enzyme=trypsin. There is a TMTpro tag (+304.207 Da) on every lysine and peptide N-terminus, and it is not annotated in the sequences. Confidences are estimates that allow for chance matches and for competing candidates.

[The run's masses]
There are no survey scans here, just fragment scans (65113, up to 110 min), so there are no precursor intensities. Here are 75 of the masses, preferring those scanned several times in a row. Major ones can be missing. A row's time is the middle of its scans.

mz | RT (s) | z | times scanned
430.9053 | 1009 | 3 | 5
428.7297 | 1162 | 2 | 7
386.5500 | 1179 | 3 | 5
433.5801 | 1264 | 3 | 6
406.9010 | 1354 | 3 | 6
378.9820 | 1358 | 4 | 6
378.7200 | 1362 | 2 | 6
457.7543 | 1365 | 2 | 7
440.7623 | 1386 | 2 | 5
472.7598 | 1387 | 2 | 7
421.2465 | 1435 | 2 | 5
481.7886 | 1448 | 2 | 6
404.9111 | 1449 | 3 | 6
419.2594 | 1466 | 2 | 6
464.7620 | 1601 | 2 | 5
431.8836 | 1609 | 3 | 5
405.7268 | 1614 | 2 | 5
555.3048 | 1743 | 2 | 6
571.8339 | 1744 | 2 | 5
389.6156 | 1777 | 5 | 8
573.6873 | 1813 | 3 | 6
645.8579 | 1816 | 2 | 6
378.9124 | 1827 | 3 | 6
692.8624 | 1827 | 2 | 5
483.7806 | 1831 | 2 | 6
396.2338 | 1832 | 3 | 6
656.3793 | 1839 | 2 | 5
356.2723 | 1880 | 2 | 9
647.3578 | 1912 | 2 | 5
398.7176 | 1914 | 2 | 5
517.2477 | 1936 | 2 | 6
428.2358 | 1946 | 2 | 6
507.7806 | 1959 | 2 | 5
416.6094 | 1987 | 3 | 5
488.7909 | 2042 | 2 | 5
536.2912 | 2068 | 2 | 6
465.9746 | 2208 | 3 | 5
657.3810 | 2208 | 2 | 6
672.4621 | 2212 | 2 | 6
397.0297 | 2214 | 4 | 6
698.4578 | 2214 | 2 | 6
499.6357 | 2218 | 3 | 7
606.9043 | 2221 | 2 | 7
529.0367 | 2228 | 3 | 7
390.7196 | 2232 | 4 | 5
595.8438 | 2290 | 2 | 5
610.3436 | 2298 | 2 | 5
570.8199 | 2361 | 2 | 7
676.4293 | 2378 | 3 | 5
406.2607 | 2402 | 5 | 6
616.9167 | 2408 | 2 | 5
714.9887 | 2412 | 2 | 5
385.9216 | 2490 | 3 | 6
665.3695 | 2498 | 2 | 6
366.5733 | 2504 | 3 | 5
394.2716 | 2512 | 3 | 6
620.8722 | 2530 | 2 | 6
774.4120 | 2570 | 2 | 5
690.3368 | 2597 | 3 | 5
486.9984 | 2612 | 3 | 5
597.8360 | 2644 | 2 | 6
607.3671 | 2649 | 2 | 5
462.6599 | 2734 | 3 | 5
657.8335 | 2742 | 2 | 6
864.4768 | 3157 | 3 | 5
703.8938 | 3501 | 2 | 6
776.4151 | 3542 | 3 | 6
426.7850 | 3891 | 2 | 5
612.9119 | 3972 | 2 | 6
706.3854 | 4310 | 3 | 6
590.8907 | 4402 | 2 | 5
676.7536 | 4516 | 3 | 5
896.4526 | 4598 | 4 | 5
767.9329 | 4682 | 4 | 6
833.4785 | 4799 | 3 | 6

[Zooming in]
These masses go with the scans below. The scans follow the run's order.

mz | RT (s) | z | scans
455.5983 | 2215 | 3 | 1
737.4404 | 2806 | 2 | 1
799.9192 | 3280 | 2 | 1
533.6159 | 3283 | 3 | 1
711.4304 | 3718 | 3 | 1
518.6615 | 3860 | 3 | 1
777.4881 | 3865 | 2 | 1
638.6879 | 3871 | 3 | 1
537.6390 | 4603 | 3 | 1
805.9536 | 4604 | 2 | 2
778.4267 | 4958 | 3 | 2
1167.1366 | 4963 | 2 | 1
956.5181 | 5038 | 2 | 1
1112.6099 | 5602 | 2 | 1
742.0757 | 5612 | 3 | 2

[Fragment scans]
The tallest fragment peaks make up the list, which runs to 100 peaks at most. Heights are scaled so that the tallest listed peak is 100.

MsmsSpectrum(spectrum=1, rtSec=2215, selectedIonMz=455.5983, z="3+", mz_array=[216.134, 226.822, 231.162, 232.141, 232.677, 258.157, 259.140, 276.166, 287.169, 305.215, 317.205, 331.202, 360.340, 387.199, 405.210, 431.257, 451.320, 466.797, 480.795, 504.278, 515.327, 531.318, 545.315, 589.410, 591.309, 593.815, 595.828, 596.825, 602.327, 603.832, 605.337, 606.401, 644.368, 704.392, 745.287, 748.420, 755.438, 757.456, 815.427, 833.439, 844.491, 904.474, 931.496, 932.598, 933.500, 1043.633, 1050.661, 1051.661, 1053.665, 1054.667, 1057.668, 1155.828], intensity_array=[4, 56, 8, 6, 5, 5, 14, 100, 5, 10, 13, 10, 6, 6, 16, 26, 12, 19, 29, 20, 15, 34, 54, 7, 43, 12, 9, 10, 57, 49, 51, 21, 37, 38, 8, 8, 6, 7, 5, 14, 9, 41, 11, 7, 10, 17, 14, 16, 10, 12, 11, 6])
Top hit: RAELSVETR
Certainty: 99%
Labelled peaks:
- y2, 276.166
- b7^2+, 545.315
- y5, 591.309
- y8, 904.474
- y6, 704.392
- b3-17, 644.368
- b6^2+, 480.795
- b5^2+, 431.257
- y4, 504.278
- y3, 405.210
- b2-17, 515.327
- y7, 833.439
- y2-17, 259.140
- b3^2+, 331.202
- intact tag, 305.215
- b5-17, 844.491
- b1^2+, 231.162
- b4-17, 757.456
- y3-18, 387.199
- y7-18, 815.427
- y2-18, 258.157

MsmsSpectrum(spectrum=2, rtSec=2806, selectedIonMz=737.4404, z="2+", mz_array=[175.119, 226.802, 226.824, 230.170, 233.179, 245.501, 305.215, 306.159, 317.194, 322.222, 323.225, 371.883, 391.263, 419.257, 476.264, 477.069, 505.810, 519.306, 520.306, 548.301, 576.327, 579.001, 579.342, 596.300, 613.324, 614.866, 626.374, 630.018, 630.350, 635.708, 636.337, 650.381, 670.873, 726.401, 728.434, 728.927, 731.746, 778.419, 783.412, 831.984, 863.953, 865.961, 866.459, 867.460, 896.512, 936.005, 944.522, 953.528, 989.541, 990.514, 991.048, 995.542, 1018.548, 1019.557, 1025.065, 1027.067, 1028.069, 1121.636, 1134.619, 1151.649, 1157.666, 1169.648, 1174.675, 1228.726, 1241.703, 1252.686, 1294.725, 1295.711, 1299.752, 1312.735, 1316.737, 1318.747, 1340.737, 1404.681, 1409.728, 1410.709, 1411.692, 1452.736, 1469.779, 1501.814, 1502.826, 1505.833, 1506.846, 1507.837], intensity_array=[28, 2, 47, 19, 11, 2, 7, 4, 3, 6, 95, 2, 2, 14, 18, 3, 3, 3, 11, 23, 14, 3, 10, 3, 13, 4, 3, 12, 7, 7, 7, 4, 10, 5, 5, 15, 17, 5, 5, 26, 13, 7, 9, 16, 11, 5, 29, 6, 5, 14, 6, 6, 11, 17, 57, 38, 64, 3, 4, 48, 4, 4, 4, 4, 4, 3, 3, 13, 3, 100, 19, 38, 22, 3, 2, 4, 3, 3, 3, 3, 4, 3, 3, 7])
Top hit: no reliable match

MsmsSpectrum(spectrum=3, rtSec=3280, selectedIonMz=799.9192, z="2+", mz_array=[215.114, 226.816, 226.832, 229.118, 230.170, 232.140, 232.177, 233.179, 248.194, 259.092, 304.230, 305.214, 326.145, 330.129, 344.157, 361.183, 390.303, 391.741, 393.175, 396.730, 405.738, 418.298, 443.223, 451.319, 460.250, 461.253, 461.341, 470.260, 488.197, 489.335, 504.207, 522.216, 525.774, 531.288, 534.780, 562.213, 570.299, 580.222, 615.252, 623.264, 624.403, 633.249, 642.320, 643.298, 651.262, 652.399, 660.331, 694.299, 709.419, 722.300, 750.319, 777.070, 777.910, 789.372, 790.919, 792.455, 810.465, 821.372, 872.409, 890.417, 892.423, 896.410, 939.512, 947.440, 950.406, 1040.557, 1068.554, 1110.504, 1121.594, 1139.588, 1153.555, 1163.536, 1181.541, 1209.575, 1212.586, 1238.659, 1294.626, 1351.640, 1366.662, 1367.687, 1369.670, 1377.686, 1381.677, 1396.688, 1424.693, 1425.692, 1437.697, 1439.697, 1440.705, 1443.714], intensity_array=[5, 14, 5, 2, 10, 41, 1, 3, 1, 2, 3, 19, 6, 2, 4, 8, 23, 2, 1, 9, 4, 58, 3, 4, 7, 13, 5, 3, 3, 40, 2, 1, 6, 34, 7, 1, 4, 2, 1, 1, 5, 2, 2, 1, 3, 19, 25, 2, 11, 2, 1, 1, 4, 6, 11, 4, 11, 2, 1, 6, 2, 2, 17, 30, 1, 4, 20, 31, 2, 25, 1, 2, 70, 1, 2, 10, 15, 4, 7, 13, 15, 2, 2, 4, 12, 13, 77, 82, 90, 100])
Top hit: LAYGTEEAVEGR
Certainty: 99%
Labelled peaks:
- y11, 1181.541
- b1, 418.298
- y2, 232.140
- b2, 489.335
- y5, 531.288
- y10, 1110.504
- y9, 947.440
- y6, 660.331
- b8, 1139.588
- a1, 390.303
- b7, 1068.554
- b3, 652.399
- intact tag, 305.214
- b6, 939.512
- b10, 1367.687
- b4, 709.419
- b5, 810.465
- parent-18^2+, 790.919
- b9, 1238.659
- y3, 361.183
- y4, 460.250
- y8, 890.417
- y7, 789.372
- a3, 624.403
- y2-17, 215.114
- a2, 461.341
- b5-18, 792.455
- a7, 1040.557
- y3-17, 344.157
- y4-17, 443.223
- int. EE, 259.092
- y6-18, 642.320
- y11-18, 1163.536
- int. VE, 229.118
- int. EEA, 330.129
- y6-17, 643.298
- int. AYGT, 393.175
- y8-18, 872.409

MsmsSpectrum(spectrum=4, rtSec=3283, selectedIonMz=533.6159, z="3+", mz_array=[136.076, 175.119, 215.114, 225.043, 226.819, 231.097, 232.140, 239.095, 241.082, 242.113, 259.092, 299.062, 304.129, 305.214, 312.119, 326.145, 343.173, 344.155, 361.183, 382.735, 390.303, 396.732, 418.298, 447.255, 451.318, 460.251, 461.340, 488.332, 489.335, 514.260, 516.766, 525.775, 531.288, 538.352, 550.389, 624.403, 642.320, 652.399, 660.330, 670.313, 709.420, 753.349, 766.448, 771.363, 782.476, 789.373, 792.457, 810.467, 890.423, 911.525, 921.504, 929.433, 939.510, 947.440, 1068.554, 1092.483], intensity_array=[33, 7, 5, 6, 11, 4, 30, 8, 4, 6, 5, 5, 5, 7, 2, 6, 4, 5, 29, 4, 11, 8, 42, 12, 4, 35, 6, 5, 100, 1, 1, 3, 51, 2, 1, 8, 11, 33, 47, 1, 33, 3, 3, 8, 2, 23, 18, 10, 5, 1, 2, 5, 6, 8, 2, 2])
Same neutral mass as scan 3, in a different charge state and at about the same time. Recurring here: scan 3's y2, y3, y4, y5, y6, y7, y8 and y9.
Top hit: LAYGTEEAVEGR
Certainty: 99%
Labelled peaks:
- b2, 489.335
- y5, 531.288
- y6, 660.330
- b1, 418.298
- y4, 460.251
- b3, 652.399
- b4, 709.420
- imm. Y, 136.076
- y2, 232.140
- y3, 361.183
- y7, 789.373
- b5-18, 792.457
- y6-18, 642.320
- a1, 390.303
- b5, 810.467
- y7-18, 771.363
- y9, 947.440
- a3, 624.403
- y1, 175.119
- intact tag, 305.214
- b6, 939.510
- a2, 461.340
- y9-18, 929.433
- y8, 890.423
- int. EE, 259.092
- y2-17, 215.114
- y3-17, 344.155
- int. EE-18, 241.082
- int. TE, 231.097
- y3-18, 343.173
- b6-18, 921.504
- a5, 782.476
- b7, 1068.554
- y5-17, 514.260

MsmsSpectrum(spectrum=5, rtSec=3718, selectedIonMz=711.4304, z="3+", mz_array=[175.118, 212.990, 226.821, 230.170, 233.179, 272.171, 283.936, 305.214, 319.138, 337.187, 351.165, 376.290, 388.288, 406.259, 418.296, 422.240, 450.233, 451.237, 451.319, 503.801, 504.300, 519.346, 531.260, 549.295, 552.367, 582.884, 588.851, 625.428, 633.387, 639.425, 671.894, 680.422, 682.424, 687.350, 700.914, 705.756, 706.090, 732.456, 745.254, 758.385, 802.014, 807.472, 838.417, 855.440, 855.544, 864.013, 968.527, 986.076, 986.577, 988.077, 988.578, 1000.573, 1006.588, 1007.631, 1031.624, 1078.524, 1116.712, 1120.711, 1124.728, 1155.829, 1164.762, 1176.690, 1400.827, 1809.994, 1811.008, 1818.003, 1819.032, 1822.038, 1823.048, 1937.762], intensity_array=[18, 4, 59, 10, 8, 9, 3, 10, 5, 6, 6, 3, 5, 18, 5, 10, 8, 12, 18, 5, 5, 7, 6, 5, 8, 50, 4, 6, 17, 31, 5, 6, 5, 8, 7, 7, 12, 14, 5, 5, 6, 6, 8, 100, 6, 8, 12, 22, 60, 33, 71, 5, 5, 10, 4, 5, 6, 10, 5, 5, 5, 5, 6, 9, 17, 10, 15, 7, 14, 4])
Top hit: TLNVKIPAGVGNGQR
Certainty: 99%
Labelled peaks:
- y9, 855.440
- b5^2+, 582.884
- b6^2+, 639.425
- b1, 406.259
- y1, 175.118
- b3, 633.387
- b4, 732.456
- y10, 968.527
- parent-17^3+ M+1, 706.090
- intact tag, 305.214
- y9-17, 838.417
- y14^2+, 864.013
- y7, 687.350
- parent-17^3+, 705.756
- y11^2+, 700.914
- b2, 519.346
- y13^2+, 807.472
- y11, 1400.827
- y5, 531.260
- y8, 758.385
- b5, 1164.762

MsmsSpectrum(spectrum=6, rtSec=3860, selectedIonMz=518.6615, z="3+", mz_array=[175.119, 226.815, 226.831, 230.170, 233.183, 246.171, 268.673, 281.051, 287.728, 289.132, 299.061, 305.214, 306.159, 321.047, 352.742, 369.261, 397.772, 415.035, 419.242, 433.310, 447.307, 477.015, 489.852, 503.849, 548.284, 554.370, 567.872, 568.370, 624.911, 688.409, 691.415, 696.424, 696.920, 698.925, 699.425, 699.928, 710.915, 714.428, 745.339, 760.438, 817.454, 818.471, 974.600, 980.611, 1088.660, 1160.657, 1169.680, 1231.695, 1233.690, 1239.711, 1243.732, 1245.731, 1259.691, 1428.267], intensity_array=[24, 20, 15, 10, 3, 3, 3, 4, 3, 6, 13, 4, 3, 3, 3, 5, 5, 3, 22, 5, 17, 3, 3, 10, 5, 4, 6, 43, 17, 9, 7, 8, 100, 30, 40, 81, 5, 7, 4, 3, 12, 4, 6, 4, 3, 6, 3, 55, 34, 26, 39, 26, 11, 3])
Top hit: KGVIELMR
Certainty: 99%
Labelled peaks:
- b5^2+, 568.370
- y1, 175.119
- y3, 419.242
- b3^2+, 447.307
- b6^2+, 624.911
- y7, 817.454
- b4^2+, 503.849
- y2-17, 289.132
- y4, 548.284
- b1^2+, 369.261
- b2^2+, 397.772
- intact tag, 305.214
- y2, 306.159
- y6, 760.438

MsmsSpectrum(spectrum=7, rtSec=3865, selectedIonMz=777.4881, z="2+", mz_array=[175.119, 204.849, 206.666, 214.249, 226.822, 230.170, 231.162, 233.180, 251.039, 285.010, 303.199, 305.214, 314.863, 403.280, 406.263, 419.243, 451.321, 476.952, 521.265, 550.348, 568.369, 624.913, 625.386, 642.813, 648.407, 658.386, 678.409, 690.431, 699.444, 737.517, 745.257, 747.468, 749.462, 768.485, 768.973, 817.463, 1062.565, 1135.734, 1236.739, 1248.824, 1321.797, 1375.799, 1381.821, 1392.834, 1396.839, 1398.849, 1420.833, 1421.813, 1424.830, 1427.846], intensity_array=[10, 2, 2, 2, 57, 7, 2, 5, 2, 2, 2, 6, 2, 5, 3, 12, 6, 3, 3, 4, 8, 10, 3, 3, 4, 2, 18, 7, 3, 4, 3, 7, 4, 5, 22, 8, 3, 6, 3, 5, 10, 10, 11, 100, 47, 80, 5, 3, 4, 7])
Same neutral mass as scan 6, in a different charge state and at about the same time. The peaks in common include scan 6's b5^2+, b6^2+, y1, y3 and y7.
Top hit: KGVIELMR
Certainty: 75%
Labelled peaks:
- parent-17^2+, 768.973
- y3, 419.243
- y1, 175.119
- b6^2+, 624.913
- y7, 817.463
- b5^2+, 568.369
- b7^2+, 690.431
- b5, 1135.734
- intact tag, 305.214
- b6, 1248.824
- parent-18^2+, 768.485
- b1, 737.517

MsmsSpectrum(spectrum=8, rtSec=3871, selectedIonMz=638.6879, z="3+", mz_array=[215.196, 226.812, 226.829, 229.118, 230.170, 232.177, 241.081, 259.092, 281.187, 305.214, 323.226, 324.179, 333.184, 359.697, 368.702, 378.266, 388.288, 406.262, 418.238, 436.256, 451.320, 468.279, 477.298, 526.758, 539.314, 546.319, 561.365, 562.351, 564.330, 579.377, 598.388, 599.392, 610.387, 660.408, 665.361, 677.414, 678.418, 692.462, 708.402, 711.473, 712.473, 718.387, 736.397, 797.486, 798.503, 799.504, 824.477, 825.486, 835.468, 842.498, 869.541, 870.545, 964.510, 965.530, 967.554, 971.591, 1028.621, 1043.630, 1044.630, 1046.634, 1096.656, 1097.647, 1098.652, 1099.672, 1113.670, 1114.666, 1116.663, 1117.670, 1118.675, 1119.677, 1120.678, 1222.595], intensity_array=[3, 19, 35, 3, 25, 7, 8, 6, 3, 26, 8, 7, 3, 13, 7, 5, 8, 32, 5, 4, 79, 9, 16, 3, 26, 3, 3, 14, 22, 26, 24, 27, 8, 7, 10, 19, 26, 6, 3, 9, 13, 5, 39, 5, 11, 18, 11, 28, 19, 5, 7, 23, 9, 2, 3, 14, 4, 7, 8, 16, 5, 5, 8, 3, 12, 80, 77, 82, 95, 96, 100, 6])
Top hit: MQTAVEEEIQK
Certainty: 99%
Labelled peaks:
- y1, 451.320
- b4, 736.397
- y2, 579.377
- intact tag, 305.214
- b5, 835.468
- y2-17, 562.351
- b3, 665.361
- b6, 964.510
- b8, 1222.595
- y3, 692.462
- b4-18, 718.387
- b1, 436.256
- y2-18, 561.365
- a4, 708.402

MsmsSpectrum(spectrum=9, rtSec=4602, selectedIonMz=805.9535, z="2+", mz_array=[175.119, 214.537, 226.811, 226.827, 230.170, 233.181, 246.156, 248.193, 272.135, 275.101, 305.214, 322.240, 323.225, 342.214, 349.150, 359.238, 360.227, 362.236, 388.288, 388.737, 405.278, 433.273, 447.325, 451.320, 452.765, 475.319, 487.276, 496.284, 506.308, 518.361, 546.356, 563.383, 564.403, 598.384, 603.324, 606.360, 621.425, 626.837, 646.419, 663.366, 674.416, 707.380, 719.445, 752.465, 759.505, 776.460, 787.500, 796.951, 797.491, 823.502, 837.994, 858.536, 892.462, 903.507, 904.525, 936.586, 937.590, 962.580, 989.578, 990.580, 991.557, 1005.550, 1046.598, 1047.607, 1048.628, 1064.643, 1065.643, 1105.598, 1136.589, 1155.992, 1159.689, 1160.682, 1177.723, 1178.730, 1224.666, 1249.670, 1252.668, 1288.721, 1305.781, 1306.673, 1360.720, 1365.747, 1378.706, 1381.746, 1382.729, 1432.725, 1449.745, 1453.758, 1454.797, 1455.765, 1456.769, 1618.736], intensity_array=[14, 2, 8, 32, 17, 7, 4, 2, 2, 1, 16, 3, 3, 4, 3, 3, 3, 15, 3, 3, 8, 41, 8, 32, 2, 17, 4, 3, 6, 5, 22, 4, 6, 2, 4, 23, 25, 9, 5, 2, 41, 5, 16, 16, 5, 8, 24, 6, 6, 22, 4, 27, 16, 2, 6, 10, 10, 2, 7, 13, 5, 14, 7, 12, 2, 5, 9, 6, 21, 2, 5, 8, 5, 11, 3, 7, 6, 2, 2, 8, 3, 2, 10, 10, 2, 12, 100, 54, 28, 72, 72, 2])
Top hit: GIMLGQSNFLAR
Certainty: 99%
Labelled peaks:
- b3, 606.360
- y10, 1136.589
- b2, 475.319
- intact tag, 305.214
- y8, 892.462
- b4, 719.445
- b1, 362.236
- y1, 175.119
- y9, 1005.550
- a2, 447.325
- b5, 776.460
- y11, 1249.670
- b8, 1105.598
- b9, 1252.668
- b6, 904.525
- parent-18^2+, 796.951
- y4, 506.308
- y6, 707.380
- b7, 991.557
- y5-17, 603.324
- y2, 246.156
- y3-17, 342.214
- y3, 359.238
- a9, 1224.666
- b10, 1365.747

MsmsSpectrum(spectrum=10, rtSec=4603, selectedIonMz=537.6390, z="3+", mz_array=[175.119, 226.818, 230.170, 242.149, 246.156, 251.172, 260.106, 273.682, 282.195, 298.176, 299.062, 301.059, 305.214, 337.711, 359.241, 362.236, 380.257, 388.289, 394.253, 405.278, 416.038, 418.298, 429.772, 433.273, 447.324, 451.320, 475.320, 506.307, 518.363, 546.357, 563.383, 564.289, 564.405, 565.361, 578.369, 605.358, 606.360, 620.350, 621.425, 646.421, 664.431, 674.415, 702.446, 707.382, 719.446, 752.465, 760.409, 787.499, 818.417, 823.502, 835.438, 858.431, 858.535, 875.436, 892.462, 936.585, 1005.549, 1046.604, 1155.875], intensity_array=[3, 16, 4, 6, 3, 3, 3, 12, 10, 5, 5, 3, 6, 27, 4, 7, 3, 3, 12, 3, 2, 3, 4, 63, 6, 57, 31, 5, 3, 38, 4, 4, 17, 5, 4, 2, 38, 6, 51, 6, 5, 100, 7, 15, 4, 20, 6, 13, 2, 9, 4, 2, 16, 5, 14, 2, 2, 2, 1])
Same neutral mass as scan 9, at another charge and at about the same time. Shared peaks include that scan's b4, y1, y2, y3, y4, y6, y8 and y9.
Top hit: GIMLGQSNFLAR
Certainty: 99%
Labelled peaks:
- b3, 606.360
- b2, 475.320
- y6, 707.382
- y8, 892.462
- b1, 362.236
- intact tag, 305.214
- a2, 447.324
- y5, 620.350
- y4, 506.307
- y8-17, 875.436
- y7, 835.438
- y3, 359.241
- b4, 719.446
- a3, 578.369
- y2, 246.156
- y1, 175.119
- y9, 1005.549
- y7-17, 818.417
Probably mixed in: QLQIAMGLK (3+), giving y1 451.320, b2 546.357, y2 564.405, y3 621.425, b3 674.415, y4 752.465, b4 787.499, y5 823.502, b5 858.535, y6 936.585, b7 1046.604

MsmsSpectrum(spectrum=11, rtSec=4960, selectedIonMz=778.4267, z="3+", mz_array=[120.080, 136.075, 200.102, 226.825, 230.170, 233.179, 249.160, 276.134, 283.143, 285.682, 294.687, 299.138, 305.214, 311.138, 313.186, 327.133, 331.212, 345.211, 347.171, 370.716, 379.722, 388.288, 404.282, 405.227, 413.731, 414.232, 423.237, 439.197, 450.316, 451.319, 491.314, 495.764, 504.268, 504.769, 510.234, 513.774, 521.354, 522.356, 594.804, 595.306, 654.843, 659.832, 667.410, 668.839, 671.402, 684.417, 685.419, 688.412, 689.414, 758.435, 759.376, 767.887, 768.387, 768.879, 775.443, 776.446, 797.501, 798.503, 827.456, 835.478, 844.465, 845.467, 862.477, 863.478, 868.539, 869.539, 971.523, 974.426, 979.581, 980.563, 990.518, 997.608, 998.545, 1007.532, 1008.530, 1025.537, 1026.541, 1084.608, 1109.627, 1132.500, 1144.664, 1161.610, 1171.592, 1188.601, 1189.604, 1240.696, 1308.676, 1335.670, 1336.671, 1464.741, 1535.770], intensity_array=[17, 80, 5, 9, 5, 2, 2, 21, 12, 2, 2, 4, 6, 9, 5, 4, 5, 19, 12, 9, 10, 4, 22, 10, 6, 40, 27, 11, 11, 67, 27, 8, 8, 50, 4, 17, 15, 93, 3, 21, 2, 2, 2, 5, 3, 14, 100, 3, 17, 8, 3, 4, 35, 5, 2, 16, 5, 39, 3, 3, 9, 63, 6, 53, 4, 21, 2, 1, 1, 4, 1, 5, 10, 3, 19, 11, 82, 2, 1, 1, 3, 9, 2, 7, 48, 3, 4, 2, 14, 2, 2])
Top hit: VSPTSSYYFQALYAK
Certainty: 99%
Labelled peaks:
- y3, 685.419
- y2, 522.356
- b7, 1026.541
- imm. Y, 136.075
- y1, 451.319
- b6-18, 845.467
- b6, 863.478
- b8, 1189.604
- y4, 798.503
- b2, 491.314
- b1, 404.282
- y5, 869.539
- int. FQ, 276.134
- b7-18, 1008.530
- imm. F, 120.080
- b4, 689.414
- b5, 776.446
- b9, 1336.671
- int. FQA, 347.171
- int. YF-28, 283.143
- int. YFQ, 439.197
- a7, 998.545
- int. YF, 311.138
- a8, 1161.610
- b5-18, 758.435
- intact tag, 305.214
- int. QAL, 313.186
- y6, 997.608
- int. QA, 200.102
- y6-17, 980.563
- int. YY-28, 299.138
- int. YFQA, 510.234
- int. YY, 327.133
- a9, 1308.676
- b4-18, 671.402
- a6, 835.478
- y7, 1144.664
- y3-18, 667.410
- b10, 1464.741
- b8-18, 1171.592
- b11, 1535.770

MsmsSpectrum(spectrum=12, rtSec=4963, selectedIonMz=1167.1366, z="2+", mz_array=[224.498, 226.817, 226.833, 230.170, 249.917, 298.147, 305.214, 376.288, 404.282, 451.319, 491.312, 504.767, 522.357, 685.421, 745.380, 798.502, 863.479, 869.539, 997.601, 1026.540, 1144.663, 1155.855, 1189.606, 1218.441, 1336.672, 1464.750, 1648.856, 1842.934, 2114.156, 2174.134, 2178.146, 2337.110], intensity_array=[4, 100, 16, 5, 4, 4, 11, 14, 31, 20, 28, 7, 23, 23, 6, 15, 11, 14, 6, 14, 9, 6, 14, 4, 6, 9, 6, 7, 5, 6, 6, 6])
Same neutral mass as scan 11, at another charge and at about the same time. Recurring here: scan 11's b9, y1, y2, y3, y4, y5, y6 and y7.
Top hit: VSPTSSYYFQALYAK
Certainty: 99%
Labelled peaks:
- b1, 404.282
- b2, 491.312
- y2, 522.357
- y3, 685.421
- y1, 451.319
- y4, 798.502
- y5, 869.539
- b8, 1189.606
- b7, 1026.540
- a1, 376.288
- intact tag, 305.214
- b6, 863.479
- y7, 1144.663
- y6, 997.601
- b9, 1336.672
- b12, 1648.856

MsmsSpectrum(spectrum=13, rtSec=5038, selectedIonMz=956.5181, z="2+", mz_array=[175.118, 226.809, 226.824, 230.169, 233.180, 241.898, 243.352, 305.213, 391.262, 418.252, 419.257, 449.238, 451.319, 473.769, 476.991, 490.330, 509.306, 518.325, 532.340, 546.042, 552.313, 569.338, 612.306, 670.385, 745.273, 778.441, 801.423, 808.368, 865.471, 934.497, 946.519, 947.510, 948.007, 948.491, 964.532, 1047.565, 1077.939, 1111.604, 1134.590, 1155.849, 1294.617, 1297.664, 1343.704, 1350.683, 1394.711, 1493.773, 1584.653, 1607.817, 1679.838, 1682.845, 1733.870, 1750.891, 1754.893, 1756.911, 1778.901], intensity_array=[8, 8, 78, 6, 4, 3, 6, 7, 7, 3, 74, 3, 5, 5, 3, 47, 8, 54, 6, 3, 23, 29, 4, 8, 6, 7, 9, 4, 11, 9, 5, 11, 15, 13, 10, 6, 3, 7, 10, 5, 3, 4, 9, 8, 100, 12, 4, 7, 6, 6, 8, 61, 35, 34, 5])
Top hit: NVPYSVFMTPPLSR
Certainty: 99%
Labelled peaks:
- y12, 1394.711
- b1, 419.257
- b2, 518.325
- a2, 490.330
- y5, 569.338
- y5-17, 552.313
- parent-17^2+, 948.007
- y8, 948.491
- y13, 1493.773
- b5, 865.471
- parent-18^2+, 947.510
- b6, 964.532
- y10, 1134.590
- y7, 801.423
- b9, 1343.704
- y6, 670.385
- y1, 175.118
- b4, 778.441
- a1, 391.262
- intact tag, 305.213
- b7, 1111.604
- y9, 1047.565
- b6-18, 946.519
- y11, 1297.664

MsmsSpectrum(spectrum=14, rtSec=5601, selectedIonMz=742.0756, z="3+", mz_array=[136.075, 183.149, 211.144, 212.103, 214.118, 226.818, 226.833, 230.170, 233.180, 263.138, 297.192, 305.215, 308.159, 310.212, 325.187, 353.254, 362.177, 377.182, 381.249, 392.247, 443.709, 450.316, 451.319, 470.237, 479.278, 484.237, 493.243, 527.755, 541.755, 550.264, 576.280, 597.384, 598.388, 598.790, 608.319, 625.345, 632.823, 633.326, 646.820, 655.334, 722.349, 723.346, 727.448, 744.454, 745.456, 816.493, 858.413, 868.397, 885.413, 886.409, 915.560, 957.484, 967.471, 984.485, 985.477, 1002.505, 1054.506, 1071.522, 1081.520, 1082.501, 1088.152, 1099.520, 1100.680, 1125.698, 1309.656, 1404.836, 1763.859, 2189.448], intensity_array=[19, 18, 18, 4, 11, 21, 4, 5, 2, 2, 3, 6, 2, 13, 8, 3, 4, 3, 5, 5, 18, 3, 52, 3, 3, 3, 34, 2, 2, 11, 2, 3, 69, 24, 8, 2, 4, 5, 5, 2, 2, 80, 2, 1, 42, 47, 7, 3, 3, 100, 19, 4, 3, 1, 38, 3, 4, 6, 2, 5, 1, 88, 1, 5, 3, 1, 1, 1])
Top hit: SSEDYVNPLVAFFK
Certainty: 99%
Labelled peaks:
- b5, 886.409
- b7, 1099.520
- b4, 723.346
- y2, 598.388
- y1, 451.319
- y4, 816.493
- y3, 745.456
- b6, 985.477
- imm. Y, 136.075
- y5, 915.560
- int. PL, 211.144
- int. PL-28, 183.149
- int. PLV, 310.212
- int. VN, 214.118
- int. NPL, 325.187
- b3, 608.319
- a5, 858.413
- a7, 1071.522
- intact tag, 305.215
- b7-17, 1082.501
- y7, 1125.698
- b1, 392.247
- int. PLVA, 381.249
- a6, 957.484
- int. NP, 212.103
- b2, 479.278
- int. YVN, 377.182
- b6-18, 967.471
- b5-18, 868.397
- b9, 1309.656
- int. YV, 263.138
- y3-18, 727.448

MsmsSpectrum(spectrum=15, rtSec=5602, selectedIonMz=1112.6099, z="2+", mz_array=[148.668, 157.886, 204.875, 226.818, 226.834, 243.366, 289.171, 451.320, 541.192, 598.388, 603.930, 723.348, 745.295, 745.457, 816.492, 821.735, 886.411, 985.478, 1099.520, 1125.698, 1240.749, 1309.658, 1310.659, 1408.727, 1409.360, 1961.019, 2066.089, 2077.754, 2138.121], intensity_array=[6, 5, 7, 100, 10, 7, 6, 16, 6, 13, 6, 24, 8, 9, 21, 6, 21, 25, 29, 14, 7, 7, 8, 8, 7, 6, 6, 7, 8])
Same neutral mass as scan 14, at another charge and at about the same time. The peaks in common include that scan's b6, b7, b9, y1, y2, y3, y4 and y7.
Top hit: SSEDYVNPLVAFFK
Certainty: 99%
Labelled peaks:
- b7, 1099.520
- b6, 985.478
- b4, 723.348
- y4, 816.492
- b5, 886.411
- y1, 451.320
- y7, 1125.698
- y2, 598.388
- y3, 745.457
- b10, 1408.727
- b9 M+1, 1310.659
- b9, 1309.658

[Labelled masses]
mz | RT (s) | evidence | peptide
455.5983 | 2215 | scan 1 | RAELSVETR
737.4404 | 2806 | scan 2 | not assigned
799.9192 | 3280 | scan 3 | LAYGTEEAVEGR
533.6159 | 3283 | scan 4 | LAYGTEEAVEGR
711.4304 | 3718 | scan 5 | TLNVKIPAGVGNGQR
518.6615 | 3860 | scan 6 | KGVIELMR
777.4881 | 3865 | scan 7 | KGVIELMR (uncertain)
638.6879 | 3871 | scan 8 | MQTAVEEEIQK
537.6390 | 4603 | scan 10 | GIMLGQSNFLAR
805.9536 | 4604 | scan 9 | GIMLGQSNFLAR
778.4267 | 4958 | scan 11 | VSPTSSYYFQALYAK
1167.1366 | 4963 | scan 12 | VSPTSSYYFQALYAK
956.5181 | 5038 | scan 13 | NVPYSVFMTPPLSR
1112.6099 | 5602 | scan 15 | SSEDYVNPLVAFFK
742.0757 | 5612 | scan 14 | SSEDYVNPLVAFFK